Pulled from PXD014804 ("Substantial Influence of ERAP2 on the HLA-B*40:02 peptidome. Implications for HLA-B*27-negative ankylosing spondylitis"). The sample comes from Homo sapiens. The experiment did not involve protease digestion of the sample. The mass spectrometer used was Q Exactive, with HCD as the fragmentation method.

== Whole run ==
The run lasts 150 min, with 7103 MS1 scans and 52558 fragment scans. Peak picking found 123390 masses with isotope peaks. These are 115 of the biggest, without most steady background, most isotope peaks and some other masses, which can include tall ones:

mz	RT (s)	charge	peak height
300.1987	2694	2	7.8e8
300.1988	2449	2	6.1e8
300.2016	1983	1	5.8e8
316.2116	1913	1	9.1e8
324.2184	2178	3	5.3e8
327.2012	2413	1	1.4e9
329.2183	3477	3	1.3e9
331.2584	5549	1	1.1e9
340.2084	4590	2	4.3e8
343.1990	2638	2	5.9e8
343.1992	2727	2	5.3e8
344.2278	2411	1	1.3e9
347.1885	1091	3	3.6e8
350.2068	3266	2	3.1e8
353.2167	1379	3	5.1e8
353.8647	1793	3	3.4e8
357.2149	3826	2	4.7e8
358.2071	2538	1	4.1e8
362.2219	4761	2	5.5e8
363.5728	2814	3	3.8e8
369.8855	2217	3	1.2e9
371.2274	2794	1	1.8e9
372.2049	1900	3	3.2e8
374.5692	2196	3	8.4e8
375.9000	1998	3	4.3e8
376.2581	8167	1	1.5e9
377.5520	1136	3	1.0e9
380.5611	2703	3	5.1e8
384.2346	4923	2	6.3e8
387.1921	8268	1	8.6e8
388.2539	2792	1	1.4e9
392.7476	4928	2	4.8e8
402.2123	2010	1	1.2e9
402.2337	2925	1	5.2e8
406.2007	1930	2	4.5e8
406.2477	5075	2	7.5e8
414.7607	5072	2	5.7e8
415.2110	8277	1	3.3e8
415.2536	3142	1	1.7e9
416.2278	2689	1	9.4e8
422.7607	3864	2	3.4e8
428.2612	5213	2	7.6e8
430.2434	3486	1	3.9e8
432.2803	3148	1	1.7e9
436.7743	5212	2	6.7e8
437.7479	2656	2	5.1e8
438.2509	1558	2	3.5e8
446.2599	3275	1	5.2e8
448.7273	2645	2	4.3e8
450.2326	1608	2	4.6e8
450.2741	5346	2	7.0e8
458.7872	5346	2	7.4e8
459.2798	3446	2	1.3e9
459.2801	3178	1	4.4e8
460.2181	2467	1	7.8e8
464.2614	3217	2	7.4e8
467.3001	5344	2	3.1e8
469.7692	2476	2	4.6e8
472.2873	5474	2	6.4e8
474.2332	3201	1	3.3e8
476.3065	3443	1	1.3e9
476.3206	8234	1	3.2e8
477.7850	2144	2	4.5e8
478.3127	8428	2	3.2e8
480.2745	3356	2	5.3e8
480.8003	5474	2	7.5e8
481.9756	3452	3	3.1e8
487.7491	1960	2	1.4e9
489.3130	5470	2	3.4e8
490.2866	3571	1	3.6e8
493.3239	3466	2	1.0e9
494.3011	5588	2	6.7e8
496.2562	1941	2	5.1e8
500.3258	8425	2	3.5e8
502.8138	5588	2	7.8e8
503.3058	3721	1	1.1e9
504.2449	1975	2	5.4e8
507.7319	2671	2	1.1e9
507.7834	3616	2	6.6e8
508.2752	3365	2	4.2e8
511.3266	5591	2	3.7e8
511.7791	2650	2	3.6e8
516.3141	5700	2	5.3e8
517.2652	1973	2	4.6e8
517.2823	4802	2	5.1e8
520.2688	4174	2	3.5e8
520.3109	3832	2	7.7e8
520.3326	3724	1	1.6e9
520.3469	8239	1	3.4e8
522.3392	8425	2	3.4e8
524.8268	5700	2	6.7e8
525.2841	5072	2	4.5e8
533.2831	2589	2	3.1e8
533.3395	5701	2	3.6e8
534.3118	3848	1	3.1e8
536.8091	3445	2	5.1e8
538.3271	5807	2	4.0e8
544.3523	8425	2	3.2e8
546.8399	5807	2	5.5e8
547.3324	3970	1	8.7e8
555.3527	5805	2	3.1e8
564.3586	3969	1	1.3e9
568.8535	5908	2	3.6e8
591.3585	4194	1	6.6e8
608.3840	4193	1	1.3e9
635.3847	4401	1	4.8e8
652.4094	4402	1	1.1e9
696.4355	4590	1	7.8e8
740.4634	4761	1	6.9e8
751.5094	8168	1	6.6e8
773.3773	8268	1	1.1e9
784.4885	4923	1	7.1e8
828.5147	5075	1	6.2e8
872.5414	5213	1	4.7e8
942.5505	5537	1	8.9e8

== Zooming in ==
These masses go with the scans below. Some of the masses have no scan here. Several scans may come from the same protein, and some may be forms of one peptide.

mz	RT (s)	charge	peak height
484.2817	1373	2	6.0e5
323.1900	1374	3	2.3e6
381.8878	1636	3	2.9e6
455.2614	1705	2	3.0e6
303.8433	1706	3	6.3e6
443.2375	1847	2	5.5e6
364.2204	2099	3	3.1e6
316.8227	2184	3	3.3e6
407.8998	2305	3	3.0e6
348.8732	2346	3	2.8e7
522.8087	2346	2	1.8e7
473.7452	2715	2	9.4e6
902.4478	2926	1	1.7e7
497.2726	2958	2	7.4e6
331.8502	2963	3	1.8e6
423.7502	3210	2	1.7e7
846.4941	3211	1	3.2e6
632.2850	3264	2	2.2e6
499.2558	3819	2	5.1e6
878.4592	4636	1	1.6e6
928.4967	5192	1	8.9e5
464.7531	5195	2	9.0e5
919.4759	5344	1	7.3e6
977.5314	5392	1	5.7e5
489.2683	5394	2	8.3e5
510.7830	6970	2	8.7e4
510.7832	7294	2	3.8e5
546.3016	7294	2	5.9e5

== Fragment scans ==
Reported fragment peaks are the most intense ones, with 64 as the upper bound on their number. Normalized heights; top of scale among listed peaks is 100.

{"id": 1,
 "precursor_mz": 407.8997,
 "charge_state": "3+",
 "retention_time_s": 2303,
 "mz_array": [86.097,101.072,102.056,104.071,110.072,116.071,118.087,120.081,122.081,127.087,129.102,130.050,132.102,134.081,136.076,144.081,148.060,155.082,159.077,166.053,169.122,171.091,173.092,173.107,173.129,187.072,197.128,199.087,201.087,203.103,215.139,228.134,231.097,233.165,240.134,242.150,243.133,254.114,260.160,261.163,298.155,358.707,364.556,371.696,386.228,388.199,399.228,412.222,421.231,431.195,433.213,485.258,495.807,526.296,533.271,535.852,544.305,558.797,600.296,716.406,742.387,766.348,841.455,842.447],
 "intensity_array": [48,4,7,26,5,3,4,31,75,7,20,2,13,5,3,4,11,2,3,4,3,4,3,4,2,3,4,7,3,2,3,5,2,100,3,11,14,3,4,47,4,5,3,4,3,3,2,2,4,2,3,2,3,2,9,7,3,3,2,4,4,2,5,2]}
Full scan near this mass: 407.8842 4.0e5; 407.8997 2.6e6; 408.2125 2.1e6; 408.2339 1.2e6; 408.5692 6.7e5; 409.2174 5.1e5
First choice: no reliable match

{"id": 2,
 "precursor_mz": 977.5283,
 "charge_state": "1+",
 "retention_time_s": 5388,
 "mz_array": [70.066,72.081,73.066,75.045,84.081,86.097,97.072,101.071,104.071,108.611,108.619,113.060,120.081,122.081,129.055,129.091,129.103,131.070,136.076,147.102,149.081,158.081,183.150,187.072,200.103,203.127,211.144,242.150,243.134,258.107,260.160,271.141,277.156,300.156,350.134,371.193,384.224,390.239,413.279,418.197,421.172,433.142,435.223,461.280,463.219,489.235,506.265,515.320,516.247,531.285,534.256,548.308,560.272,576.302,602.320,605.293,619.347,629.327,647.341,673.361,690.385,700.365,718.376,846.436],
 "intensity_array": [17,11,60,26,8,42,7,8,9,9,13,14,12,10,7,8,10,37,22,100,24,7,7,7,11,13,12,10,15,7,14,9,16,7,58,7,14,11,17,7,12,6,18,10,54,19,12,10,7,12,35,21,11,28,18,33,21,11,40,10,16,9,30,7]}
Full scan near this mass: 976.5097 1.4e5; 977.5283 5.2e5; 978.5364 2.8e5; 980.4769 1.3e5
First choice: GEYLLAAQL (very strong)
From: WD repeat-containing protein 18 (WDR18, Q9BV38)
Peak assignments: 260.160 -> y2 +QL | 515.320 -> y5 +LAA | 187.072 -> b2 +GE | 350.134 -> b3 +Y | 463.219 -> b4 +L | 576.302 -> b5 +L | 647.341 -> b6 +A | 718.376 -> b7 +A | 846.436 -> b8 +Q | 242.150 -> y2-H2O | 384.224 -> y4-H2O | 629.327 -> b6-H2O | 700.365 -> b7-H2O | 435.223 -> a4 | 548.308 -> a5 | 619.347 -> a6 | 690.385 -> a7 | 271.141 -> internal AAQ | 390.239 -> internal YLL | 86.097 -> imm(L/I) | 101.071 -> imm(Q) | 136.076 -> imm(Y)

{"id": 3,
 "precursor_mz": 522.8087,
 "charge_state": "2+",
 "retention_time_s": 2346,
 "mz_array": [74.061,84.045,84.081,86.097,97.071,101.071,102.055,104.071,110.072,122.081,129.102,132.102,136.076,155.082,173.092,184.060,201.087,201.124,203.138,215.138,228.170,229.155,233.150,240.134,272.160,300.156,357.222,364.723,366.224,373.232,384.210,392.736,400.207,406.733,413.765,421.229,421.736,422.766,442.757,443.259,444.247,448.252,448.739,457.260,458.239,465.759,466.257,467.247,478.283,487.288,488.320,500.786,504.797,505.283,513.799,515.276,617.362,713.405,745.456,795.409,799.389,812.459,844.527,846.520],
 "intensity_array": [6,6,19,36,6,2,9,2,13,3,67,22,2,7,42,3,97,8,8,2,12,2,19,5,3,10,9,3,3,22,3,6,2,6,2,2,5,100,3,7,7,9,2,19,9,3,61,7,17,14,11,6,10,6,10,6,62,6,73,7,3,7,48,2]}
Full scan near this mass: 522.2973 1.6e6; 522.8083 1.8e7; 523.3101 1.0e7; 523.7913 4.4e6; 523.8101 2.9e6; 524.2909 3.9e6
First choice: AEVKERVTL (very strong)
From: Translation initiation factor eIF2B subunit epsilon (EIF2B5, Q13144)
Peak assignments: 132.102 -> y1 +L | 233.150 -> y2 +T | 488.320 -> y4 +RV | 617.362 -> y5 +E | 745.456 -> y6 +K | 373.232 -> y6²⁺ | 844.527 -> y7 +V | 422.766 -> y7²⁺ | 487.288 -> y8²⁺ +E | 201.087 -> b2 +AE | 300.156 -> b3 +V | 812.459 -> b7 | 406.733 -> b7²⁺ | 457.260 -> b8²⁺ +T | 215.138 -> y2-H2O | 364.723 -> y6-NH3²⁺ | 413.765 -> y7-H2O²⁺ | 478.283 -> y8-H2O²⁺ | 448.252 -> b8-H2O²⁺ | 173.092 -> a2 | 272.160 -> a3 | 513.799 -> parent-H2O²⁺ | 201.124 -> internal VT | 228.170 -> internal VK | 357.222 -> internal RVT | 74.061 -> imm(T) | 84.045 -> imm(E-H2O) | 84.081 -> imm(K-NH3) | 86.097 -> imm(L/I) | 102.055 -> imm(E)

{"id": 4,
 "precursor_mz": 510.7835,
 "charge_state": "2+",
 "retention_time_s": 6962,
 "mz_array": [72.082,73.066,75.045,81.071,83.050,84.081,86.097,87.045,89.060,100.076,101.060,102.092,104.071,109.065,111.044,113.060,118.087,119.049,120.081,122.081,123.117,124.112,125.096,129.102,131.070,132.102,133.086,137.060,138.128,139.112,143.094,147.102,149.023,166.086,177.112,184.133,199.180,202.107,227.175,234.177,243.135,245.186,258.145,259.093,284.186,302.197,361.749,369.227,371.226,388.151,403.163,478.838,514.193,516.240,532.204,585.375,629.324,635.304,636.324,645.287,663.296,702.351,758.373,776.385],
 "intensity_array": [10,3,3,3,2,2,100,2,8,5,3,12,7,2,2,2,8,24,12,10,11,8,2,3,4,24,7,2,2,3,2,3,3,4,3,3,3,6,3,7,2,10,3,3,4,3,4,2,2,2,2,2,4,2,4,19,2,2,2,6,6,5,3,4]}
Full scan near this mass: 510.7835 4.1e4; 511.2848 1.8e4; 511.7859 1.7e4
First choice: LEGDTFLLL (strong)
Peak assignments: 132.102 -> y1 +L | 245.186 -> y2 +L | 243.135 -> b2 +LE | 663.296 -> b6 | 776.385 -> b7 +L | 227.175 -> y2-H2O | 645.287 -> b6-H2O | 758.373 -> b7-H2O | 635.304 -> a6 | 86.097 -> imm(L/I) | 120.081 -> imm(F)

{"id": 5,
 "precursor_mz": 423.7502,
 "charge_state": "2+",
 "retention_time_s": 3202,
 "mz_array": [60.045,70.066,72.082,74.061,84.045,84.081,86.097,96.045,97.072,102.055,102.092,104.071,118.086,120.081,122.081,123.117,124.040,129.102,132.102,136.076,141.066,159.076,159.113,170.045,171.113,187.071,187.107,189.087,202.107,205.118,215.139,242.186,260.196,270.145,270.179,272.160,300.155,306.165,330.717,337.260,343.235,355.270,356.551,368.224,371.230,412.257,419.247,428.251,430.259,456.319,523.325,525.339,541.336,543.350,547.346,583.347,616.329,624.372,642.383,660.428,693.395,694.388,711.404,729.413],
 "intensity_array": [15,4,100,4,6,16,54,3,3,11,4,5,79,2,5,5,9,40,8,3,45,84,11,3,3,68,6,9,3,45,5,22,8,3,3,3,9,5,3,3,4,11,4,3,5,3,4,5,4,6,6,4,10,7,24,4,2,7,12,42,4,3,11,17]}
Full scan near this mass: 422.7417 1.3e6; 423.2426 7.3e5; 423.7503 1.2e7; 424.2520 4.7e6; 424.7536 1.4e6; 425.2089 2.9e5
First choice: GELKITSV (very strong)
From: Proto-oncogene vav (VAV1, P15498)
Peak assignments: 118.086 -> y1 +V | 205.118 -> y2 +S | 306.165 -> y3 +T | 419.247 -> y4 +I | 547.346 -> y5 +K | 660.428 -> y6 +L | 330.717 -> y6²⁺ | 187.071 -> b2 +GE | 300.155 -> b3 +L | 428.251 -> b4 +K | 541.336 -> b5 +I | 642.383 -> b6 +T | 729.413 -> b7 +S | 187.107 -> y2-H2O | 523.325 -> b5-H2O | 624.372 -> b6-H2O | 711.404 -> b7-H2O | 159.076 -> a2 | 272.160 -> a3 | 189.087 -> internal TS | 215.139 -> internal IT | 242.186 -> internal LK | 343.235 -> internal KIT | 355.270 -> internal LKI | 371.230 -> internal ELK | 456.319 -> internal LKIT | 60.045 -> imm(S) | 72.082 -> imm(V) | 74.061 -> imm(T) | 84.045 -> imm(E-H2O) | 84.081 -> imm(K-NH3) | 86.097 -> imm(L/I) | 102.055 -> imm(E)

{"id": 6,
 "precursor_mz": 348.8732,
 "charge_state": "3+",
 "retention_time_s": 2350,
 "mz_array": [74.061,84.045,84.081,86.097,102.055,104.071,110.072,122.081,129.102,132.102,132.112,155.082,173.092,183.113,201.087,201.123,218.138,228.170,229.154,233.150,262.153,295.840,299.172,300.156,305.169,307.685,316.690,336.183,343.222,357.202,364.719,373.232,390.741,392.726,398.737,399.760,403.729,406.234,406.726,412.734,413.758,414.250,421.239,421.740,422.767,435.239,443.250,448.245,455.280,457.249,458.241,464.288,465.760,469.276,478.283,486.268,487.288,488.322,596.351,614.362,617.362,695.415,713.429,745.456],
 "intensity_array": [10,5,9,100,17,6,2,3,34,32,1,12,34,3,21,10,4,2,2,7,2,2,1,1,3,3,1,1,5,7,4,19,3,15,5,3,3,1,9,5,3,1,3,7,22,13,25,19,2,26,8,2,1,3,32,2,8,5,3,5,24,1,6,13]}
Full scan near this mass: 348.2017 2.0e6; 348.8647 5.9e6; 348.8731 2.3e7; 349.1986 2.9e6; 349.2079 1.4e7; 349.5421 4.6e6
Same neutral mass as scan 3, in a different charge state and at about the same time. Shared peaks include that scan's y1, y2, y4, y5, y6, y6²⁺, y7²⁺ and y8²⁺.
First choice: AEVKERVTL (very strong)
From: Translation initiation factor eIF2B subunit epsilon (EIF2B5, Q13144)
Peak assignments: 132.102 -> y1 +L | 233.150 -> y2 +T | 488.322 -> y4 +RV | 617.362 -> y5 +E | 745.456 -> y6 +K | 373.232 -> y6²⁺ | 422.767 -> y7²⁺ +V | 487.288 -> y8²⁺ +E | 201.087 -> b2 +AE | 300.156 -> b3 +V | 357.202 -> b6²⁺ +KER | 364.719 -> y6-NH3²⁺ | 413.758 -> y7-H2O²⁺ | 414.250 -> y7-NH3²⁺ | 478.283 -> y8-H2O²⁺ | 173.092 -> a2 | 183.113 -> internal VT-H2O | 201.123 -> internal VT | 228.170 -> internal VK | 486.268 -> internal ERVT | 74.061 -> imm(T) | 84.045 -> imm(E-H2O) | 84.081 -> imm(K-NH3) | 86.097 -> imm(L/I) | 102.055 -> imm(E)

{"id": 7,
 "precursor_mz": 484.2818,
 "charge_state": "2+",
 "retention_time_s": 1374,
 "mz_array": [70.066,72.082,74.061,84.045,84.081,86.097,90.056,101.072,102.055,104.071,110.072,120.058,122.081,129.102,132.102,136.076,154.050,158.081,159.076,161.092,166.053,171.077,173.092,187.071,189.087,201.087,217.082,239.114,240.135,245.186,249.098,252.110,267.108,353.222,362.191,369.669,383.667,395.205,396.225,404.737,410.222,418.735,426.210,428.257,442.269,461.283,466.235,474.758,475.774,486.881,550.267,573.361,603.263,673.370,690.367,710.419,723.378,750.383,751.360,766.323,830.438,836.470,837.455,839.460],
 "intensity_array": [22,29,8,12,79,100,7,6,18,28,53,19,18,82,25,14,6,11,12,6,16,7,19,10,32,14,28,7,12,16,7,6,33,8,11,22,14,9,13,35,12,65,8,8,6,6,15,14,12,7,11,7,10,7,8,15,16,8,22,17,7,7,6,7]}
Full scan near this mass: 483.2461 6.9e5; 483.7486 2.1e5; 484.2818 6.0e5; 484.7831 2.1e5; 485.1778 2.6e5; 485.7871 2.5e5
First choice: KEHKAEIL (very strong)
From: Citron Rho-interacting kinase (CIT, O14578)
Peak assignments: 132.102 -> y1 +L | 245.186 -> y2 +I | 573.361 -> y5 +KAE | 710.419 -> y6 +H | 839.460 -> y7 +E | 395.205 -> b3 +KEH | 723.378 -> b6 +KAE | 362.191 -> b6²⁺ | 836.470 -> b7 +I | 418.735 -> b7²⁺ | 240.135 -> b2-H2O | 410.222 -> b7-NH3²⁺ | 475.774 -> parent-NH3²⁺ | 442.269 -> internal KAEI | 84.045 -> imm(E-H2O) | 84.081 -> imm(K-NH3) | 86.097 -> imm(L/I) | 102.055 -> imm(E) | 110.072 -> imm(H)

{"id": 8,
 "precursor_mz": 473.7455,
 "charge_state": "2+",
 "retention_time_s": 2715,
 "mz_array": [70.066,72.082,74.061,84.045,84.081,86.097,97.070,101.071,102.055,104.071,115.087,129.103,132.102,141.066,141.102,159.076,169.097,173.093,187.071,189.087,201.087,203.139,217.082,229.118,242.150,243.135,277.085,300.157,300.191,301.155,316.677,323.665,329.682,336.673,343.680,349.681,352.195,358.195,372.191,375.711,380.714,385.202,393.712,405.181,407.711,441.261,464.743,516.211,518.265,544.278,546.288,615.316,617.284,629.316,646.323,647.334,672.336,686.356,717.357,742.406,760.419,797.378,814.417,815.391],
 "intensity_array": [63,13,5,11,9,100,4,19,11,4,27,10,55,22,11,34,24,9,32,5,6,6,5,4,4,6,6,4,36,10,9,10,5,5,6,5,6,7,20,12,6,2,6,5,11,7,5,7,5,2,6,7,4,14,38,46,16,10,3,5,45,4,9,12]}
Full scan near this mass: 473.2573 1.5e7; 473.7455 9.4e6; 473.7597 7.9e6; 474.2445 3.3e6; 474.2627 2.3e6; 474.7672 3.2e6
First choice: GELTREEL (very strong)
From: DNA replication licensing factor MCM7 (MCM7, P33993)
Peak assignments: 132.102 -> y1 +L | 546.288 -> y4 +REE | 647.334 -> y5 +T | 760.419 -> y6 +L | 380.714 -> y6²⁺ | 187.071 -> b2 +GE | 300.157 -> b3 +L | 343.680 -> b6²⁺ +TRE | 815.391 -> b7 +E | 243.135 -> y2-H2O | 742.406 -> y6-H2O | 797.378 -> b7-H2O | 159.076 -> a2 | 464.743 -> parent-H2O²⁺ | 74.061 -> imm(T) | 84.045 -> imm(E-H2O) | 86.097 -> imm(L/I) | 102.055 -> imm(E)

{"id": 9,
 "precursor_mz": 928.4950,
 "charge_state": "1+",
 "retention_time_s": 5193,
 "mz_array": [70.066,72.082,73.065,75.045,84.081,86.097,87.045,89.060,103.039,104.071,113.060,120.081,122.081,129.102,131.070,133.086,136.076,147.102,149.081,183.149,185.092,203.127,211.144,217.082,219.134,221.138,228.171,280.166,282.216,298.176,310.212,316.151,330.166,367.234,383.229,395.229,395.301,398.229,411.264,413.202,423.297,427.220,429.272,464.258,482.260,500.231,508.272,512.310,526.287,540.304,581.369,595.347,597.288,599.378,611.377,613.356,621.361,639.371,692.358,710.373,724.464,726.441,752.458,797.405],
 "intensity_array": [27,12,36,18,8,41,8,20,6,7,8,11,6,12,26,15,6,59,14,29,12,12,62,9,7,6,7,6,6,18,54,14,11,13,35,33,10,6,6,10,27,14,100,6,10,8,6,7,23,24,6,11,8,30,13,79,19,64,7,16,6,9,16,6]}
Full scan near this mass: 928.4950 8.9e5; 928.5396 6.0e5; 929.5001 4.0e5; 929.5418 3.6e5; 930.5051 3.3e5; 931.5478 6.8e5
First choice: SDLPSPISL (strong)
From: Centrosome-associated protein ALMS1 (ALMS1, Q8TCU4)
Peak assignments: 219.134 -> y2 +SL | 429.272 -> y4 +PI | 613.356 -> y6 +PS | 726.441 -> y7 +L | 316.151 -> b3 +SDL | 413.202 -> b4 +P | 500.231 -> b5 +S | 597.288 -> b6 +P | 710.373 -> b7 +I | 797.405 -> b8 +S | 411.264 -> y4-H2O | 595.347 -> y6-H2O | 692.358 -> b7-H2O | 280.166 -> internal LPS-H2O | 298.176 -> internal LPS | 395.229 -> internal LPSP | 482.260 -> internal PSPIS | 70.066 -> imm(P) | 86.097 -> imm(L/I)

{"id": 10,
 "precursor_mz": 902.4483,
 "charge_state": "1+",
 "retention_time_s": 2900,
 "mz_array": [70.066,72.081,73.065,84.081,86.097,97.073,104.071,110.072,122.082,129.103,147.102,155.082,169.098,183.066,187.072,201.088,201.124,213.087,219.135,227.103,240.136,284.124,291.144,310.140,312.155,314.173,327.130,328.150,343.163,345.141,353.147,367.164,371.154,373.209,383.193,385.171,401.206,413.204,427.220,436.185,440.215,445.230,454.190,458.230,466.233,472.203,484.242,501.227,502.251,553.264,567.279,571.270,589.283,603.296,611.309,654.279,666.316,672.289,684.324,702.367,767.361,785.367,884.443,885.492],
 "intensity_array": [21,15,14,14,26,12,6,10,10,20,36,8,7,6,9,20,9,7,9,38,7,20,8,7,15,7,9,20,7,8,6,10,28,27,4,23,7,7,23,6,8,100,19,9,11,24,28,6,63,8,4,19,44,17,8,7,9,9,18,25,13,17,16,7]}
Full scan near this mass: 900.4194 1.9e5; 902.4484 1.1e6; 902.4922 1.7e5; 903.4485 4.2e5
First choice: TENIPETV (moderate) or EASGLPEVT (very weak)
The fragments do not clearly separate these candidates.
From: Immunoglobulin superfamily member 21 (IGSF21, Q96ID5), if the peptide is right
Peak assignments, taking the likeliest candidate: 219.135 -> y2 +TV | 445.230 -> y4 +PE | 345.141 -> b3 +TEN | 458.230 -> b4 +I | 684.324 -> b6 +PE | 785.367 -> b7 +T | 201.124 -> y2-H2O | 427.220 -> y4-H2O | 440.215 -> b4-H2O | 666.316 -> b6-H2O | 767.361 -> b7-H2O | 884.443 -> parent-H2O | 310.140 -> internal PET-H2O | 328.150 -> internal PET | 70.066 -> imm(P) | 72.081 -> imm(V) | 86.097 -> imm(L/I)

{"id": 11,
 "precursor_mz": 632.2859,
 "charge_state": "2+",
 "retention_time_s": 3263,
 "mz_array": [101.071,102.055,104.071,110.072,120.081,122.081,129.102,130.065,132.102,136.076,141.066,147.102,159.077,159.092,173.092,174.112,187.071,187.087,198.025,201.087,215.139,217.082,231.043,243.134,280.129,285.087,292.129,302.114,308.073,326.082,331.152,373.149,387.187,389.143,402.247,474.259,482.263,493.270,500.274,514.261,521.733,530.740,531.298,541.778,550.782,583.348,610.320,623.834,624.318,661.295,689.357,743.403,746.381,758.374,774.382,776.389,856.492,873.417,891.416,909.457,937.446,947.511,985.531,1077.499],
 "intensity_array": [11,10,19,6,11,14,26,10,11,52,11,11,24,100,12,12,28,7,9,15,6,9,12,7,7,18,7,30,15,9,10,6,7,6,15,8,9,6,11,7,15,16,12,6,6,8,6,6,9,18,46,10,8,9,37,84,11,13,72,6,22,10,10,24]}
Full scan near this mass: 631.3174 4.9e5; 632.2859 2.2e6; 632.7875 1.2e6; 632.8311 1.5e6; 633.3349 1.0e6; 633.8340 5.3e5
First choice: GEWDSGTENRL (very strong)
From: SH3 domain-containing protein 19 (SH3D19, Q5HYK7)
Peak assignments: 132.102 -> y1 +L | 402.247 -> y3 +NR | 689.357 -> y6 +GTE | 776.389 -> y7 +S | 891.416 -> y8 +D | 1077.499 -> y9 +W | 187.071 -> b2 +GE | 373.149 -> b3 +W | 514.261 -> y4-NH3 | 758.374 -> y7-H2O | 530.740 -> y9-NH3²⁺ | 159.077 -> a2 | 302.114 -> internal WD | 389.143 -> internal WDS | 102.055 -> imm(E) | 159.092 -> imm(W)

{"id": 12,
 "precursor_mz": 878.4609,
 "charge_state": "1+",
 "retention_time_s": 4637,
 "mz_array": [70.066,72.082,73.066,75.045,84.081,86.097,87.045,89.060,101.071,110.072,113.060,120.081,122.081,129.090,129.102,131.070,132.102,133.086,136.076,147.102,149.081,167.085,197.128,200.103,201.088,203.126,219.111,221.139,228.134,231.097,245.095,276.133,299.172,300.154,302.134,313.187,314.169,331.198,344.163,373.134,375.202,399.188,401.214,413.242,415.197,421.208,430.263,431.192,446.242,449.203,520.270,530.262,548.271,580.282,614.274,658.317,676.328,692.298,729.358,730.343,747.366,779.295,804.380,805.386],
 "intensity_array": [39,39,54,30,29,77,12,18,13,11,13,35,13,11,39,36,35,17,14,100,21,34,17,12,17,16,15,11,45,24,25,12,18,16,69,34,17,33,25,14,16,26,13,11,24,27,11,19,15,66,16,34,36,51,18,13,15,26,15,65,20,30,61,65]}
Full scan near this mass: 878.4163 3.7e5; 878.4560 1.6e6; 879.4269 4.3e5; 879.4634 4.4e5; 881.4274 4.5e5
First choice: TEAFVQAL (very strong)
From: Importin-9 (IPO9, Q96P70)
Peak assignments: 132.102 -> y1 +L | 331.198 -> y3 +QA | 430.263 -> y4 +V | 231.097 -> b2 +TE | 302.134 -> b3 +A | 449.203 -> b4 +F | 548.271 -> b5 +V | 676.328 -> b6 +Q | 747.366 -> b7 +A | 313.187 -> y3-H2O | 413.242 -> y4-NH3 | 431.192 -> b4-H2O | 530.262 -> b5-H2O | 658.317 -> b6-H2O | 729.358 -> b7-H2O | 730.343 -> b7-NH3 | 421.208 -> a4 | 299.172 -> internal VQA | 375.202 -> internal FVQ | 446.242 -> internal AFVQ | 72.082 -> imm(V) | 86.097 -> imm(L/I) | 101.071 -> imm(Q) | 120.081 -> imm(F)

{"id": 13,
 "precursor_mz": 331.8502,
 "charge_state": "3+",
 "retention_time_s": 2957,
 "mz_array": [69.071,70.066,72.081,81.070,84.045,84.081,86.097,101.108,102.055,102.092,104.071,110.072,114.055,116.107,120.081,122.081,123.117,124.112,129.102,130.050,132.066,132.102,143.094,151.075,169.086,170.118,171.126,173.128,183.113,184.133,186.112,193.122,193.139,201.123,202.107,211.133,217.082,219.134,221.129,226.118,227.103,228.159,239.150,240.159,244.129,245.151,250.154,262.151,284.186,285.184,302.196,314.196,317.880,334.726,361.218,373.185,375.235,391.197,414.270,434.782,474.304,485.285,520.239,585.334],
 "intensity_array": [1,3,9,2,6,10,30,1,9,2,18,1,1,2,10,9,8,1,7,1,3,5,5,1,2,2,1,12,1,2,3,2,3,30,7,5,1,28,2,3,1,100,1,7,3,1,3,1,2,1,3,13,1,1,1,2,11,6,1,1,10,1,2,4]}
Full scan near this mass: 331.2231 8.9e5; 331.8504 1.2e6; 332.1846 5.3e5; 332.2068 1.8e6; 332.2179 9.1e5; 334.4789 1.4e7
First choice: KDFEVRSL (very strong)
From: Citron Rho-interacting kinase (CIT, O14578)
Peak assignments: 132.102 -> y1 +L | 219.134 -> y2 +S | 375.235 -> y3 +R | 474.304 -> y4 +V | 244.129 -> b2 +KD | 391.197 -> b3 +F | 520.239 -> b4 +E | 201.123 -> y2-H2O | 585.334 -> y5-H2O | 226.118 -> b2-H2O | 227.103 -> b2-NH3 | 114.055 -> b2-NH3²⁺ | 373.185 -> b3-H2O | 101.108 -> a1 | 72.081 -> imm(V) | 84.045 -> imm(E-H2O) | 84.081 -> imm(K-NH3) | 86.097 -> imm(L/I) | 102.055 -> imm(E) | 120.081 -> imm(F)

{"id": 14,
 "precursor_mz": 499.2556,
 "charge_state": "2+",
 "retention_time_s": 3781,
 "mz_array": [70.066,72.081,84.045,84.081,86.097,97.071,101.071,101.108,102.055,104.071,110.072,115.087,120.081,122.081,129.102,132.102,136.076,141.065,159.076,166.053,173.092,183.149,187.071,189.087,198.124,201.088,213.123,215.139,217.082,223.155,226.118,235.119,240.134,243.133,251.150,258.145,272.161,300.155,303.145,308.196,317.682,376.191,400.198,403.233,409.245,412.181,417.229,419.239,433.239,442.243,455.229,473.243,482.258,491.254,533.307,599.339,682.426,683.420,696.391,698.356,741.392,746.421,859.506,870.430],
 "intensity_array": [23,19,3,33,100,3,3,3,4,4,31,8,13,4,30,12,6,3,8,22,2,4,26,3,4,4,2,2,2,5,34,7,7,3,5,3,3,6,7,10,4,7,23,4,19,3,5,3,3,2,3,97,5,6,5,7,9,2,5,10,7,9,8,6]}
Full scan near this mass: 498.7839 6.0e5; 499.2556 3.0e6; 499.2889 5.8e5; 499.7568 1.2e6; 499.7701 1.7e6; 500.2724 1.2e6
First choice: GEIPQPPLM[Oxidation] (very strong)
From: Splicing regulatory glutamine/lysine-rich protein 1 (SREK1, Q8WXA9)
Peak assignments: 166.053 -> y1 +M[Oxidation] | 376.191 -> y3 +PL | 473.243 -> y4 +P | 698.356 -> y6 +PQ | 187.071 -> b2 +GE | 300.155 -> b3 +I | 215.139 -> y2-CH4SO | 409.245 -> y4-CH4SO | 455.229 -> y4-H2O | 159.076 -> a2 | 272.161 -> a3 | 198.124 -> internal PQ-CO | 226.118 -> internal PQ | 243.133 -> internal EI | 308.196 -> internal PPL | 533.307 -> internal PQPPL | 70.066 -> imm(P) | 84.045 -> imm(E-H2O) | 86.097 -> imm(L/I) | 101.071 -> imm(Q) | 102.055 -> imm(E)
Apparently also in the isolation window: KELEVPHF/2 at m/z 499.77, with 258.145 -> b2 | 303.145 -> y2 | 400.198 -> y3 | 599.339 -> b5 | 696.391 -> b6 | 741.392 -> y6 | 870.430 -> y7

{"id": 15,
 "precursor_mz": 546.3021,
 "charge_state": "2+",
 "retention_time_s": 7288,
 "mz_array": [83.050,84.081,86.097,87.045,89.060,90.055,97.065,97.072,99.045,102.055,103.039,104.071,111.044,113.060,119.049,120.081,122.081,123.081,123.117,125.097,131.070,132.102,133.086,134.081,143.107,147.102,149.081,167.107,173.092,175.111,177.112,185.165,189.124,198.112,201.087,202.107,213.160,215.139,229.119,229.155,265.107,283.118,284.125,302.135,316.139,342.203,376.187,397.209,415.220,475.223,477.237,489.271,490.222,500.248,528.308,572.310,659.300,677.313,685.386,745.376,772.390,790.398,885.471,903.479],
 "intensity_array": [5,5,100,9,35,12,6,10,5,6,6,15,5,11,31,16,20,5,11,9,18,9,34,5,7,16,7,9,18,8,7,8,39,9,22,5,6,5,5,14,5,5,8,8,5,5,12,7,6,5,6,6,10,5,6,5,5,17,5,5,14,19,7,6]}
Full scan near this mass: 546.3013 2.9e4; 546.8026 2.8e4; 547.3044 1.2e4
First choice: AETLFDILVA (very strong)
From: eIF5-mimic protein 2 (BZW1, Q7L1Q6)
Peak assignments: 90.055 -> y1 +A | 189.124 -> y2 +V | 201.087 -> b2 +AE | 302.135 -> b3 +T | 415.220 -> b4 +L | 677.313 -> b6 +FD | 790.398 -> b7 +I | 903.479 -> b8 +L | 284.125 -> b3-H2O | 397.209 -> b4-H2O | 659.300 -> b6-H2O | 772.390 -> b7-H2O | 885.471 -> b8-H2O | 173.092 -> a2 | 185.165 -> internal LV-CO | 213.160 -> internal LV | 215.139 -> internal TL | 229.119 -> internal DI | 342.203 -> internal DIL | 376.187 -> internal LFD | 477.237 -> internal TLFD | 489.271 -> internal LFDI | 86.097 -> imm(L/I) | 102.055 -> imm(E) | 120.081 -> imm(F)

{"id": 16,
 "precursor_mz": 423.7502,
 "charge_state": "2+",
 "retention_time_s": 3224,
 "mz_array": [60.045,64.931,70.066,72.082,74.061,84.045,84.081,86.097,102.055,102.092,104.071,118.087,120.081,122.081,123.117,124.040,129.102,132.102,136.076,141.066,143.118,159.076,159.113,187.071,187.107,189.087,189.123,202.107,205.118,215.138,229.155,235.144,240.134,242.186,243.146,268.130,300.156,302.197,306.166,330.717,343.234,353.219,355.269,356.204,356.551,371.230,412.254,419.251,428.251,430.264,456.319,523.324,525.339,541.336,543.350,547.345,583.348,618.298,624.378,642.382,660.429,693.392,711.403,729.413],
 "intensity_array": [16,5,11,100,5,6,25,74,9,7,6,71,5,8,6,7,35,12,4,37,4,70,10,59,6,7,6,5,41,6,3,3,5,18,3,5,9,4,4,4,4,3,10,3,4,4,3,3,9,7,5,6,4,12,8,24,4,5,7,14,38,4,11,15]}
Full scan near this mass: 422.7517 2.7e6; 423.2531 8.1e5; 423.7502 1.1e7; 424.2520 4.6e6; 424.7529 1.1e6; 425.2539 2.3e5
The same precursor as scan 5 and at about the same time. The peaks in common include that scan's b7, y1, y2, y3, y4, y5, y6 and y6²⁺.
First choice: GELKITSV (very strong)
From: Proto-oncogene vav (VAV1, P15498)
Peak assignments: 118.087 -> y1 +V | 205.118 -> y2 +S | 306.166 -> y3 +T | 419.251 -> y4 +I | 547.345 -> y5 +K | 660.429 -> y6 +L | 330.717 -> y6²⁺ | 187.071 -> b2 +GE | 300.156 -> b3 +L | 428.251 -> b4 +K | 541.336 -> b5 +I | 642.382 -> b6 +T | 729.413 -> b7 +S | 187.107 -> y2-H2O | 523.324 -> b5-H2O | 624.378 -> b6-H2O | 711.403 -> b7-H2O | 356.204 -> b7-H2O²⁺ | 159.076 -> a2 | 189.087 -> internal TS | 215.138 -> internal IT | 242.186 -> internal LK | 343.234 -> internal KIT | 353.219 -> internal ELK-H2O | 355.269 -> internal LKI | 371.230 -> internal ELK | 430.264 -> internal KITS | 456.319 -> internal LKIT | 60.045 -> imm(S) | 72.082 -> imm(V) | 74.061 -> imm(T) | 84.045 -> imm(E-H2O) | 84.081 -> imm(K-NH3) | 86.097 -> imm(L/I) | 102.055 -> imm(E)

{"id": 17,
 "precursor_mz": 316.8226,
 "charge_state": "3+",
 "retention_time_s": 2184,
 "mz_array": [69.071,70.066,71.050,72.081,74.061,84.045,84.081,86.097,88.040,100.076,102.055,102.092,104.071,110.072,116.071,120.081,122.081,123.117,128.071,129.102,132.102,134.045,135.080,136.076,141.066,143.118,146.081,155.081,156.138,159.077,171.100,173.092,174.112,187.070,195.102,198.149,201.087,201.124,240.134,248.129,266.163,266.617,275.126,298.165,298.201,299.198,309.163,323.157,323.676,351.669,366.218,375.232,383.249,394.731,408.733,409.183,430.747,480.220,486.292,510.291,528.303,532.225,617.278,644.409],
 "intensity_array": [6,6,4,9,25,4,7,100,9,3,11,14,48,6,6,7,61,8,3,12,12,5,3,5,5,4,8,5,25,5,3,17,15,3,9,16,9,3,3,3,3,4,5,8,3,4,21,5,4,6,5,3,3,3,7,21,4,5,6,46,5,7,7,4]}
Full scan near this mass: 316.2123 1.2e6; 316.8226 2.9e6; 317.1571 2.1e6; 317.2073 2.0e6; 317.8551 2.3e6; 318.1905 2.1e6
First choice: AEHHGIGDL (very strong)
From: Treslin (TICRR, Q7Z2Z1)
Peak assignments: 132.102 -> y1 +L | 201.087 -> b2 +AE | 532.225 -> b5 +HHG | 266.617 -> b5²⁺ | 323.157 -> b6²⁺ +I | 351.669 -> b7²⁺ +G | 409.183 -> b8²⁺ +D | 173.092 -> a2 | 84.045 -> imm(E-H2O) | 86.097 -> imm(L/I) | 88.040 -> imm(D) | 102.055 -> imm(E) | 110.072 -> imm(H)

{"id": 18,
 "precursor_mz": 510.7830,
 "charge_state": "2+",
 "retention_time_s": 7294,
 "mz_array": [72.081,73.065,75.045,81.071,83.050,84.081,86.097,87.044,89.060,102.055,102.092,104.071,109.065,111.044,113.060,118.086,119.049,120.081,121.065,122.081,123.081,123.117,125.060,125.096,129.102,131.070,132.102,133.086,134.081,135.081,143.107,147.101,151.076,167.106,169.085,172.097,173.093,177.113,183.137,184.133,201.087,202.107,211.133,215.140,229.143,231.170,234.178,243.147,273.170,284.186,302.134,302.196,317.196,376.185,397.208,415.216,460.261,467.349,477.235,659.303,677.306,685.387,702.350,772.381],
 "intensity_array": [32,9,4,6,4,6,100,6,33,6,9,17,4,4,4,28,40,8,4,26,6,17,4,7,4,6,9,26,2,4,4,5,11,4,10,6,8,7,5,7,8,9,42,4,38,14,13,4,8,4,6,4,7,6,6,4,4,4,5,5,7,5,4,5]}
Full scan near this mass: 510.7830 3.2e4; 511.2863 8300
Against scan 15, the neutral mass is about 71.04 Da lighter. Recurring here: scan 15's b2, b3 and b4. Moved by the same mass: scan 15's y2 to 118.086 (y1 here).
First choice: AETLFDILV (very strong)
From: eIF5-mimic protein 2 (BZW1, Q7L1Q6)
Peak assignments: 118.086 -> y1 +V | 231.170 -> y2 +L | 201.087 -> b2 +AE | 302.134 -> b3 +T | 415.216 -> b4 +L | 397.208 -> b4-H2O | 659.303 -> b6-H2O | 772.381 -> b7-H2O | 173.093 -> a2 | 376.185 -> internal LFD | 477.235 -> internal TLFD | 72.081 -> imm(V) | 86.097 -> imm(L/I) | 102.055 -> imm(E) | 120.081 -> imm(F)

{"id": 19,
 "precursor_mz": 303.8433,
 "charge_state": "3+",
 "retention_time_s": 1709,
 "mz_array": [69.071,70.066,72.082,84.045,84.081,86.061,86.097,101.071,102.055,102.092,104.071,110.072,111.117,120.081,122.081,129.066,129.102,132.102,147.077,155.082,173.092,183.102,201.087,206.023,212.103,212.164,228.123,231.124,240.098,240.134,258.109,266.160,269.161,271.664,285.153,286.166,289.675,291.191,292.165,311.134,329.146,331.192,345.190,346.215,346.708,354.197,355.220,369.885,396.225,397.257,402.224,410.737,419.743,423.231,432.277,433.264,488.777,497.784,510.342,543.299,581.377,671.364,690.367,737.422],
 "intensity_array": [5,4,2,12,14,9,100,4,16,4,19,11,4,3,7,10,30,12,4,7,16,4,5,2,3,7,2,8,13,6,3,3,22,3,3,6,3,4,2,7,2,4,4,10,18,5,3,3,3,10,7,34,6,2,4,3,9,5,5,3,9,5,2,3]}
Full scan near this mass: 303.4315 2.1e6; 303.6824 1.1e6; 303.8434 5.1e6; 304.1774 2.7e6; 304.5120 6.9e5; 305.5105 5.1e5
First choice: AEQAIKHL (moderate) or AEQALKHL (very weak)
Mass alone cannot separate the I and L versions.
From: eIF5-mimic protein 2 (BZW1, Q7L1Q6) (or a close relative)
Peak assignments, taking the likeliest candidate: 132.102 -> y1 +L | 269.161 -> y2 +H | 397.257 -> y3 +K | 510.342 -> y4 +I | 581.377 -> y5 +A | 291.191 -> y5²⁺ | 355.220 -> y6²⁺ +Q | 419.743 -> y7²⁺ +E | 201.087 -> b2 +AE | 329.146 -> b3 +Q | 346.708 -> y6-NH3²⁺ | 410.737 -> y7-H2O²⁺ | 311.134 -> b3-H2O | 173.092 -> a2 | 240.098 -> internal EQ-H2O | 258.109 -> internal EQ | 266.160 -> internal KH | 84.045 -> imm(E-H2O) | 84.081 -> imm(K-NH3) | 86.097 -> imm(L/I) | 101.071 -> imm(Q) | 102.055 -> imm(E) | 110.072 -> imm(H)

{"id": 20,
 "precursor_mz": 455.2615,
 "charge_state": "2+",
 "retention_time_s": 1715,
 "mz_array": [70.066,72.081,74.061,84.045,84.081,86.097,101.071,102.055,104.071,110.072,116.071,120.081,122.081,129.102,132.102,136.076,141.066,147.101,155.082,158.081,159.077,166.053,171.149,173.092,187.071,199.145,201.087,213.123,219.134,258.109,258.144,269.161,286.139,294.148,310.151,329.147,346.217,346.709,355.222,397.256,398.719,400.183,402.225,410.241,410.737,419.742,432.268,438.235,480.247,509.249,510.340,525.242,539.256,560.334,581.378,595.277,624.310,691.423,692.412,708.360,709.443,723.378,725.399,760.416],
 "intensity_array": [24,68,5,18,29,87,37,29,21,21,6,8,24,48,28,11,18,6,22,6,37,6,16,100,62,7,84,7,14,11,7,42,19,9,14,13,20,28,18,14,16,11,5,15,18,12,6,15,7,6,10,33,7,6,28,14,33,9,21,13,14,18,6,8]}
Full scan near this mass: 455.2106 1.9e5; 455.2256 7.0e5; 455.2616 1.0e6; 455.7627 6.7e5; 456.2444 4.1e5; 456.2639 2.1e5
First choice: AEQAIKHL (moderate) or AEQALKHL (very weak)
Mass alone cannot separate the I and L versions.
From: eIF5-mimic protein 2 (BZW1, Q7L1Q6) (or a close relative)
Peak assignments, taking the likeliest candidate: 132.102 -> y1 +L | 269.161 -> y2 +H | 397.256 -> y3 +K | 510.340 -> y4 +I | 581.378 -> y5 +A | 355.222 -> y6²⁺ +Q | 419.742 -> y7²⁺ +E | 201.087 -> b2 +AE | 329.147 -> b3 +Q | 400.183 -> b4 +A | 692.412 -> y6-NH3 | 346.709 -> y6-NH3²⁺ | 410.737 -> y7-H2O²⁺ | 760.416 -> b7-H2O | 173.092 -> a2 | 258.109 -> internal EQ | 84.045 -> imm(E-H2O) | 84.081 -> imm(K-NH3) | 86.097 -> imm(L/I) | 101.071 -> imm(Q) | 102.055 -> imm(E) | 110.072 -> imm(H)

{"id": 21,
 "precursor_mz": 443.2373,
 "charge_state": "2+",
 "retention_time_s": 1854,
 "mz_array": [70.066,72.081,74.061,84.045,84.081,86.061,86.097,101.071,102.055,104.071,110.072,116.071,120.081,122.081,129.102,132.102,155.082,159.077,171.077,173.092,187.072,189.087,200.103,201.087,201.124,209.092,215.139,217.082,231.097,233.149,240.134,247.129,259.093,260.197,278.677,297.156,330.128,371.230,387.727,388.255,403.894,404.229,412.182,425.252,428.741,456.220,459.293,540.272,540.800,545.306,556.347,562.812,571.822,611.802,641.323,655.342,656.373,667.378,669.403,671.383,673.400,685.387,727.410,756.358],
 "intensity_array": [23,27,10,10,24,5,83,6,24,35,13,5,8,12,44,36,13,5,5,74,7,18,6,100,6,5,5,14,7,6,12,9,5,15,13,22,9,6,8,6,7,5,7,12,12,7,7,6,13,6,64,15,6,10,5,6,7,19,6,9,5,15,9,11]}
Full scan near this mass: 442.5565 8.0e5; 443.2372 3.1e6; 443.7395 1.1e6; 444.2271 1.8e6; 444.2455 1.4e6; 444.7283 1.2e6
First choice: AEEPAQKL (very strong)
From: Treslin (TICRR, Q7Z2Z1)
Peak assignments: 132.102 -> y1 +L | 260.197 -> y2 +K | 388.255 -> y3 +Q | 459.293 -> y4 +A | 556.347 -> y5 +P | 278.677 -> y5²⁺ | 685.387 -> y6 +E | 201.087 -> b2 +AE | 330.128 -> b3 +E | 371.230 -> y3-NH3 | 667.378 -> y6-H2O | 173.092 -> a2 | 200.103 -> internal AQ | 231.097 -> internal EE-CO | 259.093 -> internal EE | 297.156 -> internal PAQ | 425.252 -> internal PAQK | 70.066 -> imm(P) | 84.045 -> imm(E-H2O) | 84.081 -> imm(K-NH3) | 86.097 -> imm(L/I) | 101.071 -> imm(Q) | 102.055 -> imm(E)

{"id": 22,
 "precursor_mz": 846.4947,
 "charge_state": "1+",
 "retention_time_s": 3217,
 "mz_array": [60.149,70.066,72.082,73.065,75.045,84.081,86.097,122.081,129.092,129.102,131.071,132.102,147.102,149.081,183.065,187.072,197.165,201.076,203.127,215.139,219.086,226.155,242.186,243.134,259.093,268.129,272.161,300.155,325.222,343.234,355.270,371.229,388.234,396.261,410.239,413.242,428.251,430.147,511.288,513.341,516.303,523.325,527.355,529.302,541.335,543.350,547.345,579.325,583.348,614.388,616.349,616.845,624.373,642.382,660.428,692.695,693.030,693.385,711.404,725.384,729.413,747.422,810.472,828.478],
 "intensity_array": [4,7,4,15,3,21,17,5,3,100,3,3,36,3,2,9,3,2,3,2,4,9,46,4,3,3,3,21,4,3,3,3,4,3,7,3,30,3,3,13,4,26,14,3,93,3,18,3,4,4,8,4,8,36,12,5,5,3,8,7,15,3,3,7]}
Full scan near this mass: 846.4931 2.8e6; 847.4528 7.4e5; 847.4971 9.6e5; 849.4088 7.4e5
Same neutral mass as scan 5, in a different charge state and at about the same time. Shared peaks include scan 5's b2, b3, b4, b5, b6, b7, y5 and y6.
First choice: GELKITSV (very strong)
From: Proto-oncogene vav (VAV1, P15498)
Peak assignments: 547.345 -> y5 | 660.428 -> y6 +L | 187.072 -> b2 +GE | 300.155 -> b3 +L | 428.251 -> b4 +K | 541.335 -> b5 +I | 642.382 -> b6 +T | 729.413 -> b7 +S | 410.239 -> b4-H2O | 523.325 -> b5-H2O | 624.373 -> b6-H2O | 711.404 -> b7-H2O | 272.161 -> a3 | 513.341 -> a5 | 614.388 -> a6 | 828.478 -> parent-H2O | 215.139 -> internal IT | 242.186 -> internal LK | 243.134 -> internal EL | 325.222 -> internal KIT-H2O | 343.234 -> internal KIT | 355.270 -> internal LKI | 371.229 -> internal ELK | 72.082 -> imm(V) | 84.081 -> imm(K-NH3) | 86.097 -> imm(L/I)

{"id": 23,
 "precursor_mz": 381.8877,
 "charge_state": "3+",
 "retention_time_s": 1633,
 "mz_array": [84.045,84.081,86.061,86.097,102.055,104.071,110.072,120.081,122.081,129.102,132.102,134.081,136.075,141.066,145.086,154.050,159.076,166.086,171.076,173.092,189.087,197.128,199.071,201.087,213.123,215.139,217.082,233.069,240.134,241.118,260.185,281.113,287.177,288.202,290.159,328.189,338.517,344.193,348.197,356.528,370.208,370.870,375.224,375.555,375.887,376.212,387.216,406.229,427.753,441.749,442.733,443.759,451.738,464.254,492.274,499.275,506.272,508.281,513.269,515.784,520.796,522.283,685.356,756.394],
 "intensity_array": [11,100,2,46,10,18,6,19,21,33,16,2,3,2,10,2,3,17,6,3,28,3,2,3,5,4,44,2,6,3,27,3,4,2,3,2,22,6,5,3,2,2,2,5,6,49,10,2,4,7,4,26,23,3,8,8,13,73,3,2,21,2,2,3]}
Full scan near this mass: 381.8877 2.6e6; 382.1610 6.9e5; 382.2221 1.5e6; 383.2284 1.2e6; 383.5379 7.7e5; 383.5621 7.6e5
First choice: KELAERERL (very strong)
From: Protein diaphanous homolog 3 (DIAPH3, Q9NSV4)
Peak assignments: 132.102 -> y1 +L | 288.202 -> y2 +R | 287.177 -> y4²⁺ +RE | 387.216 -> y6²⁺ +AE | 443.759 -> y7²⁺ +L | 508.281 -> y8²⁺ +E | 685.356 -> y5-NH3 | 756.394 -> y6-NH3 | 499.275 -> y8-H2O²⁺ | 240.134 -> b2-H2O | 241.118 -> b2-NH3 | 213.123 -> b4-NH3²⁺ | 375.887 -> parent-H2O³⁺ | 376.212 -> parent-NH3³⁺ | 84.045 -> imm(E-H2O) | 84.081 -> imm(K-NH3) | 86.097 -> imm(L/I) | 102.055 -> imm(E)

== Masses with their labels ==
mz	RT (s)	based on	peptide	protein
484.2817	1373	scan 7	KEHKAEIL	CIT
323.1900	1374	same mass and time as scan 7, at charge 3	KEHKAEIL	CIT
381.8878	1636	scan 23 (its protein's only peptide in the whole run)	KELAERERL	DIAPH3 (rests on one peptide)
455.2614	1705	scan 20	AEQAIKHL (I or L uncertain)	BZW1 (or a close relative)
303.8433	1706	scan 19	AEQAIKHL (I or L uncertain)	BZW1 (or a close relative)
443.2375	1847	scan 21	AEEPAQKL	TICRR
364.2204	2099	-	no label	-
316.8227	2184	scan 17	AEHHGIGDL	TICRR
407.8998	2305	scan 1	no label	-
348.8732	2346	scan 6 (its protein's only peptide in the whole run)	AEVKERVTL	EIF2B5 (rests on one peptide)
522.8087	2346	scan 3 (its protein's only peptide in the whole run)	AEVKERVTL	EIF2B5 (rests on one peptide)
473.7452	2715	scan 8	GELTREEL	MCM7
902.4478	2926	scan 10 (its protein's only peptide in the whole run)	TENIPETV (uncertain)	IGSF21, if the peptide is right (rests on one peptide)
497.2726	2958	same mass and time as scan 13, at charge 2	KDFEVRSL	CIT
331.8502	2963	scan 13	KDFEVRSL	CIT
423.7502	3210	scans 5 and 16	GELKITSV	VAV1
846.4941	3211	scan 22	GELKITSV	VAV1
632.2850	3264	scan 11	GEWDSGTENRL	SH3D19
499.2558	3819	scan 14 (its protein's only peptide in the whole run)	GEIPQPPLM[Oxidation]	SREK1 (rests on one peptide)
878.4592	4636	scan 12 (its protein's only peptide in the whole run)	TEAFVQAL	IPO9 (rests on one peptide)
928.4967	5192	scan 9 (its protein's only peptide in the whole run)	SDLPSPISL	ALMS1 (rests on one peptide)
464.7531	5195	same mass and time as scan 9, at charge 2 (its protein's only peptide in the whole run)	SDLPSPISL	ALMS1 (rests on one peptide)
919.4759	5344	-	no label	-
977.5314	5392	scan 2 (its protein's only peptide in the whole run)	GEYLLAAQL	WDR18 (rests on one peptide)
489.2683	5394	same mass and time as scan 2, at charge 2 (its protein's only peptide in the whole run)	GEYLLAAQL	WDR18 (rests on one peptide)
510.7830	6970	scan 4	LEGDTFLLL	-
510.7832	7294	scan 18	AETLFDILV	BZW1
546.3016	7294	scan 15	AETLFDILVA	BZW1

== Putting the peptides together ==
- Scans 7 and 13: 2 peptides of Citron Rho-interacting kinase (CIT, O14578). These scans cover residues 95-102 and 1094-1101 of its 2027 residues.
- Scans 15, 18, 19 and 20: 3 peptides of eIF5-mimic protein 2 (BZW1, Q7L1Q6). These scans cover residues 67-76 and 314-321 of its 419 residues. 1 of the peptides could also come from a close relative.
- Scans 17 and 21: 2 peptides of Treslin (TICRR, Q7Z2Z1). These scans cover residues 1277-1284 and 1470-1478 of its 1910 residues.